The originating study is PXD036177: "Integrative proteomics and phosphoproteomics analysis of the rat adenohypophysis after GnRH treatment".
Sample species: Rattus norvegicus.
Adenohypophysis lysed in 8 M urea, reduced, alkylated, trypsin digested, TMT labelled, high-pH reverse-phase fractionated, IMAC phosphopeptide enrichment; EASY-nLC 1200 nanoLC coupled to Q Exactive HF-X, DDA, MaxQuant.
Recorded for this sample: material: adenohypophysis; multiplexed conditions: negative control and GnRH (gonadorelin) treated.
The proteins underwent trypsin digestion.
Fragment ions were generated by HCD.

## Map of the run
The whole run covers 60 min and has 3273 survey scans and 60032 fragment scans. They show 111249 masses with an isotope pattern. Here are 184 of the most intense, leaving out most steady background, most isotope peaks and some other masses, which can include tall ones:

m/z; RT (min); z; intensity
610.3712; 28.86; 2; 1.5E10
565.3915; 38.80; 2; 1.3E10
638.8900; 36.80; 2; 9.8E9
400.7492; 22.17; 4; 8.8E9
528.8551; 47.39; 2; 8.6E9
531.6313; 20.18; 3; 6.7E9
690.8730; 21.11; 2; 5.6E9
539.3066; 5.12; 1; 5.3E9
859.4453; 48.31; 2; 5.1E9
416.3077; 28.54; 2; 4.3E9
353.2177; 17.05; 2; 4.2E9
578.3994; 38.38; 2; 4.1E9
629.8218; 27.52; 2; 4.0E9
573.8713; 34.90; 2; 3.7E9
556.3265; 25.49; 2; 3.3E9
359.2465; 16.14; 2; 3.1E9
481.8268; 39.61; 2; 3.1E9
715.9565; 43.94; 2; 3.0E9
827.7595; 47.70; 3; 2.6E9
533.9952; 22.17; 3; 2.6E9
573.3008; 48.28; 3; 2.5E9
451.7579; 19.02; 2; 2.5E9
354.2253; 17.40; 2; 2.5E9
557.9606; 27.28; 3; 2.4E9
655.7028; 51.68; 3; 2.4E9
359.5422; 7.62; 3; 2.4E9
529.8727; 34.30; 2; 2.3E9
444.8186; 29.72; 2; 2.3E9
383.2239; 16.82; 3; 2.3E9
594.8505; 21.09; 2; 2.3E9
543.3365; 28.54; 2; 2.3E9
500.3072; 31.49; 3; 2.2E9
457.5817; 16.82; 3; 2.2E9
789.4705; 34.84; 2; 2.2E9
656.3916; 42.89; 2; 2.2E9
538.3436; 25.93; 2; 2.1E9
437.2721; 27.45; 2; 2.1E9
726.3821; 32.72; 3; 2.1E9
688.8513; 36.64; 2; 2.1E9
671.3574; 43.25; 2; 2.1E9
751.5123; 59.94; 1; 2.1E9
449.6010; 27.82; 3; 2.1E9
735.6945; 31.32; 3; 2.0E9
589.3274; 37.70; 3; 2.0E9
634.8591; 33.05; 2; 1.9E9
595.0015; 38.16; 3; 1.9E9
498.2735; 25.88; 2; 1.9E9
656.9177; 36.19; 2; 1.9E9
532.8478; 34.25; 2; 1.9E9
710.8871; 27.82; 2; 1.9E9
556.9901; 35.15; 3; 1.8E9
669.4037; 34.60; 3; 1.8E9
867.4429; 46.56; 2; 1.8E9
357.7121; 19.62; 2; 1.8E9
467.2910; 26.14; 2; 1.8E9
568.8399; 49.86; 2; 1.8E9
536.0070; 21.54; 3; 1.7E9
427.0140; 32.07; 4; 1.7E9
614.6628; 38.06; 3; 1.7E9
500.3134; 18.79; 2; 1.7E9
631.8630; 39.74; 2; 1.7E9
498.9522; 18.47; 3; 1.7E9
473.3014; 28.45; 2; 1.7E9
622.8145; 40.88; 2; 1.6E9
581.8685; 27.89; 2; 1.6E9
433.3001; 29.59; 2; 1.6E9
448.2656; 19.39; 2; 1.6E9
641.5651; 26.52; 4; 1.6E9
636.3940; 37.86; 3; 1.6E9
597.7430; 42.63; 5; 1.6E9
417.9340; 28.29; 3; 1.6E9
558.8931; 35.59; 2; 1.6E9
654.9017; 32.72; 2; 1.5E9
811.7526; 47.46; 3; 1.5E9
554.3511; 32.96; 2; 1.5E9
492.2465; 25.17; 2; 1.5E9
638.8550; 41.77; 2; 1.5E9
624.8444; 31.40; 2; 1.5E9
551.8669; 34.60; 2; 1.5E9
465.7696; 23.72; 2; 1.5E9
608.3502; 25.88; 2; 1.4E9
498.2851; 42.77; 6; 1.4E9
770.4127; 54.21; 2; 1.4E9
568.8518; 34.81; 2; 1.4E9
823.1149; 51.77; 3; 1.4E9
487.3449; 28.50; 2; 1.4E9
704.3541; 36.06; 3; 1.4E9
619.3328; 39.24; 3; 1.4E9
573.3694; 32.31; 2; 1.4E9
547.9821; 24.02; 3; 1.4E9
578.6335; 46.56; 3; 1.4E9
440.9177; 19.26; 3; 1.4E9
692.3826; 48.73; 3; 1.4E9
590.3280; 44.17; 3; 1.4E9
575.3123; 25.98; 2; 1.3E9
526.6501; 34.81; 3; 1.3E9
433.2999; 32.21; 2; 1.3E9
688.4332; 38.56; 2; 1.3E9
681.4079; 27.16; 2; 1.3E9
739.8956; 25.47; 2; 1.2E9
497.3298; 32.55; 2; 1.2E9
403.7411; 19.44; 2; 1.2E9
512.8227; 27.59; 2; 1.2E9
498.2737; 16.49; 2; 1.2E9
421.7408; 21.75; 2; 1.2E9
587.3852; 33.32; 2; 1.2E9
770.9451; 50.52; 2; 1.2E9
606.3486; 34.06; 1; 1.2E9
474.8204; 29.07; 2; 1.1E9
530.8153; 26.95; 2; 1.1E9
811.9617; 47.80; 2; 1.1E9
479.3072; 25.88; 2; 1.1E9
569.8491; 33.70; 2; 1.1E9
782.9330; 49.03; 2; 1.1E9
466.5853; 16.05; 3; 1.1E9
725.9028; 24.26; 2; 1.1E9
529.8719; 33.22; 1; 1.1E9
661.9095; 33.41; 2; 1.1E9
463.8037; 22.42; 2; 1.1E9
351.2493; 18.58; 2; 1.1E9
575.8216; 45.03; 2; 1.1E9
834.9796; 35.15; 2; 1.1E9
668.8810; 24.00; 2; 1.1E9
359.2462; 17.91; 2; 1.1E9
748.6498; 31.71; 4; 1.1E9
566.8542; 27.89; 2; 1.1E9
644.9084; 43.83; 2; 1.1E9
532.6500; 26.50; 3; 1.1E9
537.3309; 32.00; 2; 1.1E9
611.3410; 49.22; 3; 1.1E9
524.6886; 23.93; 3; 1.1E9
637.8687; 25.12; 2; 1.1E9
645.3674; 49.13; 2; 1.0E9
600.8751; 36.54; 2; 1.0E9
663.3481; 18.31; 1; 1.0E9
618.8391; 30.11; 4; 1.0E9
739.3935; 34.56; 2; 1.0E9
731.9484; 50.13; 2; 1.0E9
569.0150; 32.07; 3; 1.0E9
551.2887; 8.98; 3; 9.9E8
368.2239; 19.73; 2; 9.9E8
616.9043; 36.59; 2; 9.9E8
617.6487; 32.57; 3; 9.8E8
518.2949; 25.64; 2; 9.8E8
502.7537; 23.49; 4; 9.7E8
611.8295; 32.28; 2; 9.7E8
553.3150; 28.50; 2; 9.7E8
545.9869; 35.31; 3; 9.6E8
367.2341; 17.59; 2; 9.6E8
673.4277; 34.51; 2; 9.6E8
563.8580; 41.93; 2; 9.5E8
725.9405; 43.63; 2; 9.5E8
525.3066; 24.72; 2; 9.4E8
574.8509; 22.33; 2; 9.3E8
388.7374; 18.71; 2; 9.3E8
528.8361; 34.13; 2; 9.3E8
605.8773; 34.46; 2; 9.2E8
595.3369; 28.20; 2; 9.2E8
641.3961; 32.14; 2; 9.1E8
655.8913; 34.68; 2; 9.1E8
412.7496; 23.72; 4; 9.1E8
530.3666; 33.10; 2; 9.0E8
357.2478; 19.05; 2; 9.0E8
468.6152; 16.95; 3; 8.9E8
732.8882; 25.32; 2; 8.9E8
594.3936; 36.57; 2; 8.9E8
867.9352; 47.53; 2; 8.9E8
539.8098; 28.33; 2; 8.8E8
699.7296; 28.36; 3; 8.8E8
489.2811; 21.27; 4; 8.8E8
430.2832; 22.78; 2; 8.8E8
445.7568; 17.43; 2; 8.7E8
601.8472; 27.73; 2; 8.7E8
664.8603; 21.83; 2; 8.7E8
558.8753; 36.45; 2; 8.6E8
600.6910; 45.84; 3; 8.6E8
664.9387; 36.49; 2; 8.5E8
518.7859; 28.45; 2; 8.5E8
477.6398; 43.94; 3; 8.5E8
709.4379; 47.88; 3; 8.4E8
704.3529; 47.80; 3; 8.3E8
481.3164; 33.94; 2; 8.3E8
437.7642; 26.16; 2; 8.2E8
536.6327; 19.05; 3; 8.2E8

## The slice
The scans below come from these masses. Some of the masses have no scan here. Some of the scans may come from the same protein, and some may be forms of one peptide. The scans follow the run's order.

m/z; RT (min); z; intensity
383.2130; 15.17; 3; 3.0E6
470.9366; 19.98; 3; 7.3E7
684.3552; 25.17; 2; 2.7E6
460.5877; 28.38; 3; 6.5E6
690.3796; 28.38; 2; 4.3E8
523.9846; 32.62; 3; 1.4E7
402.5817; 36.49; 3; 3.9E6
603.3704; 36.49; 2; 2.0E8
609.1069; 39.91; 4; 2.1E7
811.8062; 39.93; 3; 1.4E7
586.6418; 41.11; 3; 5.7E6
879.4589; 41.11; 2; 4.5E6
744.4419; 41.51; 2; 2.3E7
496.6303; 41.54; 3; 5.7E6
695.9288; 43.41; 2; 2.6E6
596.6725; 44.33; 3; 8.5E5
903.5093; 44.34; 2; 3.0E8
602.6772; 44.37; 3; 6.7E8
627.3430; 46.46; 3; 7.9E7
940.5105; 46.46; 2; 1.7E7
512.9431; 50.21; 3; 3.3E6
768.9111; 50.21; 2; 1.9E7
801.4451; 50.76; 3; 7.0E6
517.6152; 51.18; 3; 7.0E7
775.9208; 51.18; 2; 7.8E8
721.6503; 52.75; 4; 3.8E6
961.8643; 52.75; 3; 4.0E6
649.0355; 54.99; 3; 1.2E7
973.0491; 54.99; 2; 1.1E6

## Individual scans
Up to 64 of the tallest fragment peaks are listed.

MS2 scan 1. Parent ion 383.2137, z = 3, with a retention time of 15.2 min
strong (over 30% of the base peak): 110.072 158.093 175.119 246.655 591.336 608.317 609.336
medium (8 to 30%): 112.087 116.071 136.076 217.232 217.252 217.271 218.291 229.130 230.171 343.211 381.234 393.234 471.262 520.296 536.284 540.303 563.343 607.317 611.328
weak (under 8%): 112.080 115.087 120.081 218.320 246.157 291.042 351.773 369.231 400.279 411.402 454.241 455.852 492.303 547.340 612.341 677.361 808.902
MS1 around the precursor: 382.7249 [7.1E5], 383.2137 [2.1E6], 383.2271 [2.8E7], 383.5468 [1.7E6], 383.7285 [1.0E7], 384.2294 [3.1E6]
Fragment annotation: 175.12: y1, 343.21: y3, 471.26: y4, 393.23: b1, 540.30: b2, 677.36: b3, 158.09: y1-NH3, 454.24: y4-NH3, 110.07: immonium H, 112.09: immonium R-NH3, 120.08: immonium F, 136.08: immonium Y, 230.17: tag ion
Match: [TMT6plex]-YFHQAPR - good, 90%; or [TMT6plex]-YFHQPAR - speculative, 5%
Two adjacent residues could be the other way round.

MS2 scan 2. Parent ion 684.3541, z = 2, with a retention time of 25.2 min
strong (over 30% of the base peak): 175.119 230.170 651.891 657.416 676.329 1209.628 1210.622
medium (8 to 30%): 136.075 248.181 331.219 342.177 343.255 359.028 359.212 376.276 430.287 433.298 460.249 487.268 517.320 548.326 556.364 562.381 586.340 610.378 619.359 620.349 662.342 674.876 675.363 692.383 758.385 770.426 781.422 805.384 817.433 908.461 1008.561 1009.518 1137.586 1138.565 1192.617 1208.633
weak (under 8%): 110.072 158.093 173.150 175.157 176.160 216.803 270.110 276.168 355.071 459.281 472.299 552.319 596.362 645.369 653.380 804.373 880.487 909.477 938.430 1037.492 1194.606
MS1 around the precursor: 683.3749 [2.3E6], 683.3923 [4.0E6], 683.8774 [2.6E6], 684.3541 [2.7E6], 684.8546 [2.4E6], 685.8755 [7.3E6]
Fragment annotation: 175.12: y1, 460.25: y4, 676.33: y6, 938.43: y8, 1037.49: y9, 331.22: b1, 430.29: b2, 692.38: b4, 908.46: b6, 158.09: y1-NH3, 342.18: y3-NH3, 675.36: b4-NH3, 230.17: tag ion
Match: [TMT6plex]-TVFN[Deamidated]SETPSR - firm, 98%

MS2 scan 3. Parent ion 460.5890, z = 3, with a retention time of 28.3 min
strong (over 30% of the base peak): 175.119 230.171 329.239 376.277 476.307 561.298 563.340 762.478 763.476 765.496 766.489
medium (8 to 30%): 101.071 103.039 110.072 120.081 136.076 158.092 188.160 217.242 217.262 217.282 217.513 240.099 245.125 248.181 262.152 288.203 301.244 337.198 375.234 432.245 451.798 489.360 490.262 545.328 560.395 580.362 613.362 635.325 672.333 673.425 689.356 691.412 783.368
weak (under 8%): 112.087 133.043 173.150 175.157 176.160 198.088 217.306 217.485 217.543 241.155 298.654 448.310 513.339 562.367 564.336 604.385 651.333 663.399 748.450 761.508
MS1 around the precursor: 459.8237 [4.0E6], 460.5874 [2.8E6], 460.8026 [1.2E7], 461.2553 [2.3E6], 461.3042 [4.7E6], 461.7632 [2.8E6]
Fragment annotation: 175.12: y1, 262.15: y2, 375.23: y3, 490.26: y4, 561.30: y5, 689.36: y6, 329.24: b1, 476.31: b2, 563.34: b3, 158.09: y1-NH3, 245.13: y2-NH3, 672.33: y6-NH3, 545.33: b3-H2O, 301.24: a1, 448.31: a2, 101.07: immonium Q, 112.09: immonium R-NH3, 120.08: immonium F, 230.17: tag ion
Match: [TMT6plex]-VFSQQADLSR - firm, 99%

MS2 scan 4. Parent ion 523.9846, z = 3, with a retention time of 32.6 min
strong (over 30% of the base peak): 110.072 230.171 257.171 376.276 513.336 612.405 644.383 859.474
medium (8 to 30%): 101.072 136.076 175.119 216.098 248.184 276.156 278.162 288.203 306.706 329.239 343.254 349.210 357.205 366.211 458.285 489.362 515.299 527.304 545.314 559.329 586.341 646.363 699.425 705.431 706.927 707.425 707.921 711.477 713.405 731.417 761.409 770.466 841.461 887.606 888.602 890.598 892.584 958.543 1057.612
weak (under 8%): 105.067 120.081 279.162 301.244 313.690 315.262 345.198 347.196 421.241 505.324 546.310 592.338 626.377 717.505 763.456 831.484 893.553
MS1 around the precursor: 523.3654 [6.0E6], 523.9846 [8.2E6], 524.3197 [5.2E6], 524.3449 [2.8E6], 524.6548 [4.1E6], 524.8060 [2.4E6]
Fragment annotation: 376.28: y1, 513.34: y2, 257.17: y2++, 612.41: y3, 306.71: y3++, 711.48: y4, 345.20: b1, 458.29: b2, 545.31: b3, 644.38: b4, 731.42: b5, 859.47: b6, 958.54: b7, 1057.61: b8, 527.30: b3-H2O, 626.38: b4-H2O, 713.41: b5-H2O, 841.46: b6-H2O, 831.48: a6, 216.10: internal SQ, 101.07: immonium Q, 110.07: immonium H, 230.17: tag ion
Match: [TMT6plex]-DLSVSQVVHK[TMT6plex] - firm, 99%

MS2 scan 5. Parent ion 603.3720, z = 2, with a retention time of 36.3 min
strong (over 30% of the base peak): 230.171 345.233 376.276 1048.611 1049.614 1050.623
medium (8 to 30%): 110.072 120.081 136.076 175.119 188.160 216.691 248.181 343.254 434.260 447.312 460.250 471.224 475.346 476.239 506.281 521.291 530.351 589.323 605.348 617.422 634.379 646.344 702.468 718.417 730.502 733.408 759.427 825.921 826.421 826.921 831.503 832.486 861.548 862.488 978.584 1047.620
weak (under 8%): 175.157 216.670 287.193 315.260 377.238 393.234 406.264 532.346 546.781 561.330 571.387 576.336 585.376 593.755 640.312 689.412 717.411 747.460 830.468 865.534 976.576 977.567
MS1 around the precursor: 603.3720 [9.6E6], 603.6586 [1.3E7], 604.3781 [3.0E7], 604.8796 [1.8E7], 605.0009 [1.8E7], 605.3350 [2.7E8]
Fragment annotation: 376.28: y1, 447.31: y2, 617.42: y4, 730.50: y5, 861.55: y6, 476.24: b2, 589.32: b3, 646.34: b4, 759.43: b5, 830.47: b6, 561.33: a3, 230.17: tag ion
Match: [TMT6plex]-DMIGIAK[TMT6plex] - firm, 99%

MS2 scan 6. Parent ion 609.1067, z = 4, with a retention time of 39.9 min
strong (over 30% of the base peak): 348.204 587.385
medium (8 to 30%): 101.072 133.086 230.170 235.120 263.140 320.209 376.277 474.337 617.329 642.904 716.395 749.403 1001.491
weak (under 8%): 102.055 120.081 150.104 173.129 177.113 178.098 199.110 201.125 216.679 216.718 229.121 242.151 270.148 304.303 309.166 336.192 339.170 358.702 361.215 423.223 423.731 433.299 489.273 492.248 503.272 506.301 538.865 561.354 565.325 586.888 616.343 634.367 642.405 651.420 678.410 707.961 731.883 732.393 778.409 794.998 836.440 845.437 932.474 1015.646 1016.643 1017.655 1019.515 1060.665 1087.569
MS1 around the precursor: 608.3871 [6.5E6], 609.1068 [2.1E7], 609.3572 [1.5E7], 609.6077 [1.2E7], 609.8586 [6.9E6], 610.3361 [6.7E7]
Fragment annotation: 376.28: y1, 474.34: y4++, 538.87: y5++, 587.39: y6++, 651.42: y7++, 707.96: y8++, 795.00: y10++, 361.22: b1, 489.27: b2, 617.33: b3, 716.40: b4, 845.44: b5, 932.47: b6, 1019.52: b7, 642.41: y7-H2O++, 642.90: y7-NH3++, 1001.49: b7-H2O, 101.07: immonium Q, 102.06: immonium E, 230.17: tag ion
Match: [TMT6plex]-MQQVESSLQPETLK[TMT6plex]K[TMT6plex] - firm, 99%

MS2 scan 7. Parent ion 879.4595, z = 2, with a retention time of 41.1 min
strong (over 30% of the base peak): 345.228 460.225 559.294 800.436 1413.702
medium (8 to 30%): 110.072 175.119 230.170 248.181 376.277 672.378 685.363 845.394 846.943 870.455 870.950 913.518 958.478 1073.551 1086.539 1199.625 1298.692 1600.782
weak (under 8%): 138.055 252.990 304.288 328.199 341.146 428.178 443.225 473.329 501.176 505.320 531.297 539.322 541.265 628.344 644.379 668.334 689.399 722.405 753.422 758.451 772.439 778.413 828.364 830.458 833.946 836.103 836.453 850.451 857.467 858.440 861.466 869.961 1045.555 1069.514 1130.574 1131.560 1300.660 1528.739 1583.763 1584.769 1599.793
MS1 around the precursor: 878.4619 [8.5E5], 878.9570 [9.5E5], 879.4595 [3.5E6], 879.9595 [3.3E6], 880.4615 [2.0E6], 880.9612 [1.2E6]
Fragment annotation: 175.12: y1, 345.23: y3, 628.34: y6, 685.36: y7, 845.39: y8, 958.48: y9, 1086.54: y10, 1199.63: y11, 1298.69: y12, 460.23: b2, 559.29: b3, 672.38: b4, 800.44: b5, 913.52: b6, 1073.55: b7, 1130.57: b8, 1413.70: b11, 328.20: y3-NH3, 443.23: y4-NH3, 668.33: y7-NH3, 828.36: y8-NH3, 1069.51: y10-NH3, 644.38: a4, 772.44: a5, 1045.56: a7, 870.46: p-H2O++, 870.95: p-NH3++, 341.15: internal GPAD, 230.17: tag ion
Match: [TMT6plex]-DDVIQIC[Carbamidomethyl]GPADGIR - firm, 99%

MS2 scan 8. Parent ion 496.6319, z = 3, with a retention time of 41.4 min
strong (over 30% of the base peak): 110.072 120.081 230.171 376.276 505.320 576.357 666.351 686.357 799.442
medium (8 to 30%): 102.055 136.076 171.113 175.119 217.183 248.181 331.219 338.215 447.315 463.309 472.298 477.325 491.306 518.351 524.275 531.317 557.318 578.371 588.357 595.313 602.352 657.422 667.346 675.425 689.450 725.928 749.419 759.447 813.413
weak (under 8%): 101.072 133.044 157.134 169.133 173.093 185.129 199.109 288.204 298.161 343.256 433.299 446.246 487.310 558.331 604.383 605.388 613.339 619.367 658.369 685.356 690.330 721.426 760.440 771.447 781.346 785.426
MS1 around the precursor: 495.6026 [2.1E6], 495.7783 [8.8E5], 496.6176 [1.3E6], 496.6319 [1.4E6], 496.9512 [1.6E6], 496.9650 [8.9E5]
Fragment annotation: 376.28: y1, 505.32: y2, 576.36: y3, 331.22: b1, 557.32: b3, 686.36: b4, 799.44: b5, 487.31: y2-H2O, 771.45: a5, 102.06: immonium E, 230.17: tag ion
Match: [TMT6plex]-TPEEILAEK[TMT6plex] - firm, 99%
Apparently also in the isolation window: [TMT6plex]-M[Oxidation]FAAFPTTK[TMT6plex]/3 at m/z 496.62, with 477.33: y2, 524.28: b2, 578.37: y3, 595.31: b3, 666.35: b4, 675.43: y4

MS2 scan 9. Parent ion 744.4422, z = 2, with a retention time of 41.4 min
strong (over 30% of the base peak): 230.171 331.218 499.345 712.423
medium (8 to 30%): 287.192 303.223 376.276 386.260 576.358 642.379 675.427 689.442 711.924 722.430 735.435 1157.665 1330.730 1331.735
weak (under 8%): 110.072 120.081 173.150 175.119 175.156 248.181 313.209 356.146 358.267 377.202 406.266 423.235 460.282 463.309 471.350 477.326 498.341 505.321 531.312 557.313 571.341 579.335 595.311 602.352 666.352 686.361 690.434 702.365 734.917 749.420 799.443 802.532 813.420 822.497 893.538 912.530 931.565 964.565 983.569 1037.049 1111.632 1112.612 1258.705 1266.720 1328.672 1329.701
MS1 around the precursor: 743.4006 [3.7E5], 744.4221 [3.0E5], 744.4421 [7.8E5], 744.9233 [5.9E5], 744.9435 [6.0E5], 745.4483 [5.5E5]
Same neutral mass as scan 8, at another charge and at about the same time. Shared peaks include that scan's b1, b3, b4, b5, y1, y2 and y3.
Fragment annotation: 376.28: y1, 505.32: y2, 576.36: y3, 689.44: y4, 802.53: y5, 931.57: y6, 1157.67: y8, 579.34: y8++, 331.22: b1, 557.31: b3, 686.36: b4, 799.44: b5, 912.53: b6, 983.57: b7, 1112.61: b8, 358.27: y1-H2O, 303.22: a1, 735.44: p-H2O++, 356.15: internal PEE, 230.17: tag ion
Match: [TMT6plex]-TPEEILAEK[TMT6plex] - firm, 99%
Apparently also in the isolation window: [TMT6plex]-M[Oxidation]FAAFPTTK[TMT6plex]/2 at m/z 744.42, with 477.33: y2, 595.31: b3, 666.35: b4, 675.43: y4, 813.42: b5, 822.50: y5, 893.54: y6, 964.57: y7, 1111.63: y8

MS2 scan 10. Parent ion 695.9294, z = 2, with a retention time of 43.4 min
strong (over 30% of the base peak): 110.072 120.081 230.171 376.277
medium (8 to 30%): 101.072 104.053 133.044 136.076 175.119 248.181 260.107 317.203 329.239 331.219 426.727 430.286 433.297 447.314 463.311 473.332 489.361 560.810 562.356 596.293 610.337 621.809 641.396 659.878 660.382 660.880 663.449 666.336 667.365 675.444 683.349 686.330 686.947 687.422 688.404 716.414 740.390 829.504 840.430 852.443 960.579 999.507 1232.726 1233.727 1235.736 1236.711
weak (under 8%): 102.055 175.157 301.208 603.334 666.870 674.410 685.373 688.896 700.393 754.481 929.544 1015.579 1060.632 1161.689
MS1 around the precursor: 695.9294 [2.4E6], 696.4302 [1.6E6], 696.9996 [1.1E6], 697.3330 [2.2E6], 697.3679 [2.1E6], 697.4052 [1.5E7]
Fragment annotation: 376.28: y1, 562.36: y2, 675.44: y3, 1060.63: y7, 331.22: b1, 603.33: b4, 716.41: b5, 829.50: b6, 1015.58: b7, 687.42: p-NH3++, 230.17: tag ion
Match: [TMT6plex]-TANSLLWK[TMT6plex] - firm, 99%

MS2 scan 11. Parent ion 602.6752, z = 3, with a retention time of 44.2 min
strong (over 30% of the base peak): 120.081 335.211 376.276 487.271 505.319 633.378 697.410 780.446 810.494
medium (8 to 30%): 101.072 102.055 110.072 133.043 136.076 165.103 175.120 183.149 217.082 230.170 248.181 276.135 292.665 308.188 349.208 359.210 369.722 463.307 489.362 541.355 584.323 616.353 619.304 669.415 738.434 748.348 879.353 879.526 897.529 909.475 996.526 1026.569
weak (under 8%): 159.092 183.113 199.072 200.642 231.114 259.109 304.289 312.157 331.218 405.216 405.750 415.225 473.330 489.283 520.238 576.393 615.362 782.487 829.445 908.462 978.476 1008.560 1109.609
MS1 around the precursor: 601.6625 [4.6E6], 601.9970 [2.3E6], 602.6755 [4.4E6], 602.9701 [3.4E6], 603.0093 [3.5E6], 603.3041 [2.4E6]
Fragment annotation: 376.28: y1, 505.32: y2, 633.38: y3, 780.45: y4, 996.53: y6, 1109.61: y7, 359.21: b1, 487.27: b2, 584.32: b3, 697.41: b4, 810.49: b5, 897.53: b6, 1026.57: b7, 615.36: y3-H2O, 616.35: y3-NH3, 308.19: y3-H2O++, 879.53: b6-H2O, 1008.56: b7-H2O, 331.22: a1, 669.42: a4, 199.07: internal SE-H2O, 217.08: internal SE, 276.14: internal FQ, 101.07: immonium Q, 102.06: immonium E, 120.08: immonium F, 230.17: tag ion
Match: [TMT6plex]-EQPILSEFQEK[TMT6plex] - firm, 99%

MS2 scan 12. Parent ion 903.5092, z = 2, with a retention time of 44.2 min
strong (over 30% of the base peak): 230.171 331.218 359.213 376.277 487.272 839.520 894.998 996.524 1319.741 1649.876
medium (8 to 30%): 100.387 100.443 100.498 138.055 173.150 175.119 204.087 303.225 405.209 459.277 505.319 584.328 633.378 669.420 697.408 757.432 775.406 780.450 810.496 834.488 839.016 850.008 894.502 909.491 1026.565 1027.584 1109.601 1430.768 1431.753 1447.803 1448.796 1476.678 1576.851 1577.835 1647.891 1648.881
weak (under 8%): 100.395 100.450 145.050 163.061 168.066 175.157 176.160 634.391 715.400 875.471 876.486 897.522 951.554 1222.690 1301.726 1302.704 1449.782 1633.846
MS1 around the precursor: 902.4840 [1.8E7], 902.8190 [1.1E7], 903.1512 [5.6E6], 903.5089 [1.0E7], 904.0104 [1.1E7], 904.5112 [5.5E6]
Same neutral mass as scan 11, in a different charge state and at about the same time. Shared peaks include scan 11's b6, b7, y1, y2, y3, y4, y6 and y7.
Fragment annotation: 376.28: y1, 505.32: y2, 633.38: y3, 780.45: y4, 909.49: y5, 996.52: y6, 1109.60: y7, 1222.69: y8, 1319.74: y9, 1447.80: y10, 359.21: b1, 487.27: b2, 584.33: b3, 697.41: b4, 810.50: b5, 897.52: b6, 1026.57: b7, 1301.73: y9-H2O, 1302.70: y9-NH3, 1430.77: y10-NH3, 715.40: y10-H2O++, 331.22: a1, 459.28: a2, 894.50: p-H2O++, 895.00: p-NH3++, 230.17: tag ion, 1448.80: y10 13C
Match: [TMT6plex]-EQPILSEFQEK[TMT6plex] - firm, 99%

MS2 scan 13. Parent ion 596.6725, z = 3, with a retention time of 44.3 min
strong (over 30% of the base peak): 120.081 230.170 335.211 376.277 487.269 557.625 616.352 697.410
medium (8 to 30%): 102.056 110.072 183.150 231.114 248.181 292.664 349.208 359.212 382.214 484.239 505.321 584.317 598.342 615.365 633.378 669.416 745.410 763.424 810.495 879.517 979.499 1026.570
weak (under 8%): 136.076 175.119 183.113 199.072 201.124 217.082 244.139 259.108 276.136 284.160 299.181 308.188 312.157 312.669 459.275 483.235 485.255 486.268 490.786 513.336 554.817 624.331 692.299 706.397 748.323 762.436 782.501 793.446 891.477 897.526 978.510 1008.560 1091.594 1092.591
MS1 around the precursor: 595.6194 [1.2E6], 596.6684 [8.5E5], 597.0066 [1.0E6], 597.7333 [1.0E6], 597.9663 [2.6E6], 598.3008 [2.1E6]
Fragment annotation: 376.28: y1, 505.32: y2, 633.38: y3, 891.48: y5, 978.51: y6, 1091.59: y7, 359.21: b1, 487.27: b2, 697.41: b4, 810.50: b5, 897.53: b6, 1008.56: b7, 615.37: y3-H2O, 616.35: y3-NH3, 308.19: y3-H2O++, 762.44: y4-H2O, 763.42: y4-NH3, 382.21: y4-NH3++, 706.40: y10-H2O++, 879.52: b6-H2O, 459.28: a2, 669.42: a4, 782.50: a5, 183.11: internal LS-H2O, 199.07: internal SE[Dehydrated], 201.12: internal LS, 231.11: internal E[Dehydrated]F-CO, 259.11: internal E[Dehydrated]F, 276.14: internal FQ, 312.16: internal LSE[Dehydrated], 102.06: immonium E, 120.08: immonium F, 230.17: tag ion, 1092.59: y7 13C
Match: [TMT6plex]-EQPILSE[Dehydrated]FQEK[TMT6plex] - speculative, 15%; or [TMT6plex]-EQPILSEFQE[Dehydrated]K[TMT6plex] - speculative, 15%
Positional isomers that this scan does not fully resolve.

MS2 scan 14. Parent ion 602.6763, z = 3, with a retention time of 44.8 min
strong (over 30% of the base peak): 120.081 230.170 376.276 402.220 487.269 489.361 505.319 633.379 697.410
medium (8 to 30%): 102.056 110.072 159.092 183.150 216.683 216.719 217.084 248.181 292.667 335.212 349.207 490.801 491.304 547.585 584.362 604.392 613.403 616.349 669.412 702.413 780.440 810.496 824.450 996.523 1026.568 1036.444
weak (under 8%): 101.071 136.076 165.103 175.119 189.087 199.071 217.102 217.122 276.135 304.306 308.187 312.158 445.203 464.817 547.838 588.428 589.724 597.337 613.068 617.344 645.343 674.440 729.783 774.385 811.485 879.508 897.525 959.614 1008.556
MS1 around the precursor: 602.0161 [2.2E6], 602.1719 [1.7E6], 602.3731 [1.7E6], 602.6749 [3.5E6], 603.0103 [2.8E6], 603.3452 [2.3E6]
Same neutral mass as scan 12, at another charge. Recurring here: scan 12's b5, b6, b7, y1, y2, y3, y4 and y6.
Fragment annotation: 376.28: y1, 505.32: y2, 633.38: y3, 780.44: y4, 996.52: y6, 487.27: b2, 697.41: b4, 810.50: b5, 897.53: b6, 1026.57: b7, 616.35: y3-NH3, 308.19: y3-H2O++, 879.51: b6-H2O, 1008.56: b7-H2O, 669.41: a4, 189.09: internal SE-CO, 199.07: internal SE-H2O, 217.08: internal SE, 276.14: internal FQ, 101.07: immonium Q, 102.06: immonium E, 120.08: immonium F, 230.17: tag ion
Match: [TMT6plex]-EQPILSEFQEK[TMT6plex] - firm, 99%

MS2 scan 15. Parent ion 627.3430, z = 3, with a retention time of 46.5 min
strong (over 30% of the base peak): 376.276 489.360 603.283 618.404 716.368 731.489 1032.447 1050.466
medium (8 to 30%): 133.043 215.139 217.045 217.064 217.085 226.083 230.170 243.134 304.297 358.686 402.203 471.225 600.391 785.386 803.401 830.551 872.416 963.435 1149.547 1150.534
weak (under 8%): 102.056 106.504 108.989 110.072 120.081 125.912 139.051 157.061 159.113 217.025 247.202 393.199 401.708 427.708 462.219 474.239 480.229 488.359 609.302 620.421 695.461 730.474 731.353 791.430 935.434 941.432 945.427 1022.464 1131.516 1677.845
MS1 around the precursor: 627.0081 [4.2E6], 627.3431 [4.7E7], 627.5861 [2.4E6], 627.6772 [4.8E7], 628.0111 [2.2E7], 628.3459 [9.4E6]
Fragment annotation: 376.28: y1, 489.36: y2, 618.40: y3, 731.49: y4, 830.55: y5, 474.24: b2, 603.28: b3, 716.37: b4, 803.40: b5, 963.44: b6, 1050.47: b7, 600.39: y3-H2O, 785.39: b5-H2O, 945.43: b6-H2O, 1032.45: b7-H2O, 1131.52: b8-H2O, 935.43: a6, 1022.46: a7, 215.14: internal EL-CO, 243.13: internal EL, 102.06: immonium E, 133.04: immonium C(cam), 230.17: tag ion
Match: [TMT6plex]-DEELSC[Carbamidomethyl]SVLELK[TMT6plex] - firm, 99%

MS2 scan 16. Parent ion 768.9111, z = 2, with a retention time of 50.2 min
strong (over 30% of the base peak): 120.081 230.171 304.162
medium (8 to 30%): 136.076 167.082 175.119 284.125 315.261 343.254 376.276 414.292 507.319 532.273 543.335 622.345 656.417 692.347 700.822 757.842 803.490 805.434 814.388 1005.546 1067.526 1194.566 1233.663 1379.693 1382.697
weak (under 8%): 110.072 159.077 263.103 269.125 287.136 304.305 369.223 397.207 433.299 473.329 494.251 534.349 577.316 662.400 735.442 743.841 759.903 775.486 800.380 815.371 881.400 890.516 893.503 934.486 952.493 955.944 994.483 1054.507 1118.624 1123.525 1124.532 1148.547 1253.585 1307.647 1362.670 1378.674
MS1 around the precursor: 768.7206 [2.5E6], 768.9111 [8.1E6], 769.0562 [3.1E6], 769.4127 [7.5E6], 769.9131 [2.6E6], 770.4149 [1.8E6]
Fragment annotation: 175.12: y1, 304.16: y2, 532.27: y4, 881.40: y7, 994.48: y8, 1123.53: y9, 1194.57: y10, 343.25: b1, 414.29: b2, 543.34: b3, 656.42: b4, 803.49: b5, 890.52: b6, 1005.55: b7, 1118.62: b8, 1233.66: b9, 287.14: y2-NH3, 315.26: a1, 759.90: p-H2O++, 120.08: immonium F, 230.17: tag ion, 1124.53: y9 13C
Match: [TMT6plex]-IAELFSDLDER - firm, 99%
Apparently also in the isolation window: [TMT6plex]-EAFDLFDADGTGTIDMK[TMT6plex]/3 at m/z 768.72, with 376.28: y1, 507.32: y2, 577.32: b3, 622.35: y3, 692.35: b4, 805.43: b5, 952.49: b6, 1067.53: b7, 1253.59: b9

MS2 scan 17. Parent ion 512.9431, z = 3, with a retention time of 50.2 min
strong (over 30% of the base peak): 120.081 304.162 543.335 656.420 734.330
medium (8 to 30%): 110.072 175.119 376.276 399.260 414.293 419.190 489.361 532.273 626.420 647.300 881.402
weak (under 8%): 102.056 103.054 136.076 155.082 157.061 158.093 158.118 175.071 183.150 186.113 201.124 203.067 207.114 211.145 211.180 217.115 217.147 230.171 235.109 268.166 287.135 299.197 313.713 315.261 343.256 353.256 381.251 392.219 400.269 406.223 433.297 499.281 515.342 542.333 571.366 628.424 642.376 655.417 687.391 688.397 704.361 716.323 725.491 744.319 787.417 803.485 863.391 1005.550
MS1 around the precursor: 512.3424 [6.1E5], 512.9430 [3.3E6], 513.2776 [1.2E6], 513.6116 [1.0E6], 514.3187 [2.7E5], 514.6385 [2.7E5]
The same neutral mass as scan 16, at another charge and at about the same time. Shared peaks include scan 16's b3, b4, b5, b7, y1, y2, y4 and y7.
Fragment annotation: 175.12: y1, 304.16: y2, 419.19: y3, 532.27: y4, 647.30: y5, 734.33: y6, 881.40: y7, 343.26: b1, 414.29: b2, 543.34: b3, 656.42: b4, 803.49: b5, 1005.55: b7, 158.09: y1-NH3, 287.14: y2-NH3, 716.32: y6-H2O, 863.39: y7-H2O, 315.26: a1, 515.34: a3, 628.42: a4, 175.07: internal SD-CO, 203.07: internal SD, 207.11: internal FS-CO, 235.11: internal FS, 102.06: immonium E, 120.08: immonium F, 230.17: tag ion
Match: [TMT6plex]-IAELFSDLDER - firm, 99%

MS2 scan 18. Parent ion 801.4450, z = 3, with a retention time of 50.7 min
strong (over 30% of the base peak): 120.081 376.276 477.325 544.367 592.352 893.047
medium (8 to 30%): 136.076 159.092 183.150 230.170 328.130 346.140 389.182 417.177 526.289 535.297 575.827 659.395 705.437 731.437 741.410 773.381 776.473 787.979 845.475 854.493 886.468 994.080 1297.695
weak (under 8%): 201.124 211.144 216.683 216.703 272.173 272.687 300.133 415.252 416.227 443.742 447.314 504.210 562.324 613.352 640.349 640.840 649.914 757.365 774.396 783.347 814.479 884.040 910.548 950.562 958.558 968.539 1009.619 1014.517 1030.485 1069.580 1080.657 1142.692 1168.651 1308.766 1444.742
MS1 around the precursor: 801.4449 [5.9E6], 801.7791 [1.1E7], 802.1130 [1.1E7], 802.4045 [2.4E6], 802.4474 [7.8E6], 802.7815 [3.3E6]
Fragment annotation: 376.28: y1, 447.31: y2, 544.37: y3, 272.69: y3++, 659.40: y4, 845.48: y5, 958.56: y6, 415.25: b2, 613.35: b4, 741.41: b5, 854.49: b6, 968.54: b7, 1069.58: b8, 1168.65: b9, 1297.70: b10, 201.12: internal TV, 120.08: immonium F, 159.09: immonium W, 230.17: tag ion
Match: [TMT6plex]-ANPTQLNTVEFLWDPAK[TMT6plex] - firm, 99%

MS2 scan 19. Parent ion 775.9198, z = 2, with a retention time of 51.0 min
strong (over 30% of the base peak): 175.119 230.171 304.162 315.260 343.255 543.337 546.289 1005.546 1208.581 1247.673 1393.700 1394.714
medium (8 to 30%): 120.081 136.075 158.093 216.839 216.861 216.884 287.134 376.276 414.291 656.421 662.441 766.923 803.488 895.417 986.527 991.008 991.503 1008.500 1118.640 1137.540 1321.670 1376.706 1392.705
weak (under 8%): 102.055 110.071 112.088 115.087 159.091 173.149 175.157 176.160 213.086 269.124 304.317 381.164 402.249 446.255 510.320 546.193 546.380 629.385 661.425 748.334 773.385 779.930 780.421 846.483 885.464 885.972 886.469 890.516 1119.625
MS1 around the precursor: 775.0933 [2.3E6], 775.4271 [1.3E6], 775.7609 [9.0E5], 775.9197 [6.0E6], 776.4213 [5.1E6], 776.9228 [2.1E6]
Fragment annotation: 175.12: y1, 304.16: y2, 546.29: y4, 895.42: y7, 1008.50: y8, 1137.54: y9, 1208.58: y10, 343.26: b1, 414.29: b2, 543.34: b3, 656.42: b4, 803.49: b5, 890.52: b6, 1005.55: b7, 1118.64: b8, 1247.67: b9, 1376.71: b10, 158.09: y1-NH3, 287.13: y2-NH3, 315.26: a1, 102.06: immonium E, 112.09: immonium R-NH3, 120.08: immonium F, 230.17: tag ion
Match: [TMT6plex]-IAELFSDLEER - firm, 99%

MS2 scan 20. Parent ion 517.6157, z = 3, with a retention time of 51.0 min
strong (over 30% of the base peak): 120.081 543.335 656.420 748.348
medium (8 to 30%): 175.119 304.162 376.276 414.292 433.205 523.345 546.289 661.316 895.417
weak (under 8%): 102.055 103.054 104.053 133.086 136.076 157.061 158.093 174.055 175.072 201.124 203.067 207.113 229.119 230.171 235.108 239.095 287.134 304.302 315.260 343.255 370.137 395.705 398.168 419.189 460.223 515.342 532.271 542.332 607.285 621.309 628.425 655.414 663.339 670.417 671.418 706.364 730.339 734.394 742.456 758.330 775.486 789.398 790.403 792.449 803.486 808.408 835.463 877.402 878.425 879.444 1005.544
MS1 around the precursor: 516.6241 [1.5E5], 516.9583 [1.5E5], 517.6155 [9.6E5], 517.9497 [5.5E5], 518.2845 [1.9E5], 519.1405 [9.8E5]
The same neutral mass as scan 19, in a different charge state and at about the same time. Shared peaks include that scan's b3, b4, b5, b7, y1, y2, y4 and y7.
Fragment annotation: 175.12: y1, 304.16: y2, 433.21: y3, 546.29: y4, 661.32: y5, 748.35: y6, 895.42: y7, 343.26: b1, 414.29: b2, 543.34: b3, 656.42: b4, 803.49: b5, 1005.54: b7, 158.09: y1-NH3, 287.13: y2-NH3, 730.34: y6-H2O, 877.40: y7-H2O, 315.26: a1, 515.34: a3, 628.43: a4, 175.07: internal SD-CO, 201.12: internal DL-CO, 203.07: internal SD, 207.11: internal FS-CO, 229.12: internal DL, 235.11: internal FS, 102.06: immonium E, 120.08: immonium F, 230.17: tag ion
Match: [TMT6plex]-IAELFSDLEER - firm, 99%

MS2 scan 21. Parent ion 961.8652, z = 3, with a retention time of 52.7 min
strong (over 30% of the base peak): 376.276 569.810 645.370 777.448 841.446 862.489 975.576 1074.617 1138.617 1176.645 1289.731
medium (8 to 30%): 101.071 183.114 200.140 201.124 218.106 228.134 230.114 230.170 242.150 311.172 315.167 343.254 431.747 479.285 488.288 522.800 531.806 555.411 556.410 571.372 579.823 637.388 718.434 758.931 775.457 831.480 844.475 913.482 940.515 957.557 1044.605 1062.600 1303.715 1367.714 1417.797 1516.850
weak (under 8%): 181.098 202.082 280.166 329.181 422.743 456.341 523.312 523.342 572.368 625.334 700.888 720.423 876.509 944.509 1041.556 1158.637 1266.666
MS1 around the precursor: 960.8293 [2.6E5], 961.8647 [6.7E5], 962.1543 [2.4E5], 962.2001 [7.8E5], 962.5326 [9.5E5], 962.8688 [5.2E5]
Fragment annotation: 376.28: y1, 523.34: y2, 637.39: y3, 841.45: y5, 940.52: y6, 1041.56: y7, 1138.62: y8, 569.81: y8++, 1266.67: y9, 1367.71: y10, 343.25: b1, 456.34: b2, 571.37: b3, 718.43: b4, 775.46: b5, 862.49: b6, 975.58: b7, 1062.60: b8, 1176.65: b9, 1289.73: b10, 1417.80: b11, 1516.85: b12, 720.42: y4-CH4SO, 777.45: y5-CH4SO, 876.51: y6-CH4SO, 1074.62: y8-CH4SO, 625.33: y9-NH3++, 1303.72: y10-CH4SO, 844.48: b6-H2O, 957.56: b7-H2O, 1044.61: b8-H2O, 1158.64: b9-H2O, 183.11: internal SL-H2O, 200.14: internal NL-CO, 201.12: internal SL, 202.08: internal SN, 228.13: internal NL, 230.11: internal TQ, 242.15: internal LQ, 311.17: internal QVT-H2O, 315.17: internal LSN, 329.18: internal QVT, 101.07: immonium Q, 230.17: tag ion
Match: [TMT6plex]-LLDFGSLSNLQVTQPTVGM[Oxidation]NFK[TMT6plex] - firm, 99%

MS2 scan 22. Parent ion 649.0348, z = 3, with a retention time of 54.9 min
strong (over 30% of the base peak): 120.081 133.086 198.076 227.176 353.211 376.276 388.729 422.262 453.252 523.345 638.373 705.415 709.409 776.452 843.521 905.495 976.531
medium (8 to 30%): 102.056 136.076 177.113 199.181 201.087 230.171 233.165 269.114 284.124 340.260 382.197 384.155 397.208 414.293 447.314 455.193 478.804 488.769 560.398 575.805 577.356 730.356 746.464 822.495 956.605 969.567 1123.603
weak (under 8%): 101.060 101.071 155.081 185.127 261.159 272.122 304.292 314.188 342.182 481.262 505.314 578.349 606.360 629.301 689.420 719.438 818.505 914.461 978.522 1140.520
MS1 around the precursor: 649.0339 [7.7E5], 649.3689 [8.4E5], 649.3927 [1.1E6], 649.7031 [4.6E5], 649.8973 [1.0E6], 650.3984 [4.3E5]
Fragment annotation: 376.28: y1, 523.35: y2, 638.37: y3, 709.41: y4, 822.50: y5, 969.57: y6, 414.29: b2, 577.36: b3, 705.42: b4, 776.45: b5, 905.50: b6, 976.53: b7, 1123.60: b8, 185.13: internal IA, 201.09: internal AE, 233.17: internal FI-CO, 261.16: internal FI, 101.07: immonium Q, 102.06: immonium E, 120.08: immonium F, 136.08: immonium Y, 230.17: tag ion
Match: [TMT6plex]-ALYQAEAFIADFK[TMT6plex] - firm, 99%

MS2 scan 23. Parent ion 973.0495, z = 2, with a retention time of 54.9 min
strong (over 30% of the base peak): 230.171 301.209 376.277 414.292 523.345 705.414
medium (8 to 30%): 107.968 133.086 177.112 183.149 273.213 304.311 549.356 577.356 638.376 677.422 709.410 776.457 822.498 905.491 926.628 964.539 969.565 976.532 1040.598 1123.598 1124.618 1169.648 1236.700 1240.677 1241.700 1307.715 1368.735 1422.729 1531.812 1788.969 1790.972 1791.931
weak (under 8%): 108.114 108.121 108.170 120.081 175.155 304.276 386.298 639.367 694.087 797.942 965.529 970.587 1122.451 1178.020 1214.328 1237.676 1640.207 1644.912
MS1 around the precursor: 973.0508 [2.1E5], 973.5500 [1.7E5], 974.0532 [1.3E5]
The same neutral mass as scan 22, at another charge and at about the same time. Recurring here: scan 22's b7, b8, y1, y2, y3, y4, y5 and y6.
Fragment annotation: 376.28: y1, 523.35: y2, 638.38: y3, 709.41: y4, 822.50: y5, 969.57: y6, 1040.60: y7, 1169.65: y8, 1240.68: y9, 1368.74: y10, 1531.81: y11, 1644.91: y12, 301.21: b1, 414.29: b2, 577.36: b3, 705.41: b4, 776.46: b5, 905.49: b6, 976.53: b7, 1123.60: b8, 1236.70: b9, 1307.72: b10, 1422.73: b11, 273.21: a1, 386.30: a2, 549.36: a3, 677.42: a4, 964.54: p-NH3++, 120.08: immonium F, 230.17: tag ion
Match: [TMT6plex]-ALYQAEAFIADFK[TMT6plex] - firm, 99%

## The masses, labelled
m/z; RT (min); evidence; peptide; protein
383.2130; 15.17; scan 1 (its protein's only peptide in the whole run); [TMT6plex]-YFHQAPR; Zfp644 (rests on one peptide)
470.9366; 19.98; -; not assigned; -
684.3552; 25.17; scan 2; [TMT6plex]-TVFN[Deamidated]SETPSR; Tom1
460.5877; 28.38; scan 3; [TMT6plex]-VFSQQADLSR; Serpina3l (or a close relative)
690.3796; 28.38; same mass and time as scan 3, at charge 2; [TMT6plex]-VFSQQADLSR; Serpina3l (or a close relative)
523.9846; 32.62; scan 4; [TMT6plex]-DLSVSQVVHK[TMT6plex]; a variant or close relative of Serpina3l
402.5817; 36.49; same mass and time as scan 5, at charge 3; [TMT6plex]-DMIGIAK[TMT6plex]; Ddx42
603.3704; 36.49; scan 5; [TMT6plex]-DMIGIAK[TMT6plex]; Ddx42
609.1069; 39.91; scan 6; [TMT6plex]-MQQVESSLQPETLK[TMT6plex]K[TMT6plex]; Serpina3l (or a close relative)
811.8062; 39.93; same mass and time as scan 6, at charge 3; [TMT6plex]-MQQVESSLQPETLK[TMT6plex]K[TMT6plex]; Serpina3l (or a close relative)
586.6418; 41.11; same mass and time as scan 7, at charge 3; [TMT6plex]-DDVIQIC[Carbamidomethyl]GPADGIR; Tfcp2
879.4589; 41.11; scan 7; [TMT6plex]-DDVIQIC[Carbamidomethyl]GPADGIR; Tfcp2
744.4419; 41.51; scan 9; [TMT6plex]-TPEEILAEK[TMT6plex]; Ces1dl1
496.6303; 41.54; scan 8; [TMT6plex]-TPEEILAEK[TMT6plex]; Ces1dl1
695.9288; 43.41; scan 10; [TMT6plex]-TANSLLWK[TMT6plex]; Ces1dl1
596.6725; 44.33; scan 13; [TMT6plex]-EQPILSE[Dehydrated]FQEK[TMT6plex] (only a guess); Serpina3l (or a close relative), if the peptide is right
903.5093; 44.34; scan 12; [TMT6plex]-EQPILSEFQEK[TMT6plex]; Serpina3l (or a close relative)
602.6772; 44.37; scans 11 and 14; [TMT6plex]-EQPILSEFQEK[TMT6plex]; Serpina3l (or a close relative)
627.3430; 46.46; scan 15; [TMT6plex]-DEELSC[Carbamidomethyl]SVLELK[TMT6plex]; Serpina3l (or a close relative)
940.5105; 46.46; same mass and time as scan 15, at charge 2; [TMT6plex]-DEELSC[Carbamidomethyl]SVLELK[TMT6plex]; Serpina3l (or a close relative)
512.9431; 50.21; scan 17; [TMT6plex]-IAELFSDLDER; a variant or close relative of Serpina3l
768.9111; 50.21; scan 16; [TMT6plex]-IAELFSDLDER; a variant or close relative of Serpina3l
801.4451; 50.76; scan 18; [TMT6plex]-ANPTQLNTVEFLWDPAK[TMT6plex]; Tfcp2
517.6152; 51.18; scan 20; [TMT6plex]-IAELFSDLEER; Serpina3l
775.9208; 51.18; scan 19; [TMT6plex]-IAELFSDLEER; Serpina3l
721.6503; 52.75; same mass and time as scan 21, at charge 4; [TMT6plex]-LLDFGSLSNLQVTQPTVGM[Oxidation]NFK[TMT6plex]; Rps17
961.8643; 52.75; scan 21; [TMT6plex]-LLDFGSLSNLQVTQPTVGM[Oxidation]NFK[TMT6plex]; Rps17
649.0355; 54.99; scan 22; [TMT6plex]-ALYQAEAFIADFK[TMT6plex]; Serpina3l
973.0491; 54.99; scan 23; [TMT6plex]-ALYQAEAFIADFK[TMT6plex]; Serpina3l

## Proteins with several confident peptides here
- Scans 3, 4, 6, 11, 12, 14, 15, 16, 17, 19, 20, 22 and 23: 8 peptides of Serine protease inhibitor A3L (Serpina3l, P05544) or of its close relatives. Scan 13 may belong here too.
- Scans 7 and 18: 2 peptides of RCG50655 (Tfcp2, A6KCK2). These scans cover residues 165-181 and 363-376 of its 501 residues.
- Scans 8, 9 and 10: 2 peptides of Carboxylic ester hydrolase (Ces1dl1, Q68G49). These scans cover residues 337-345 and 382-389 of its 572 residues.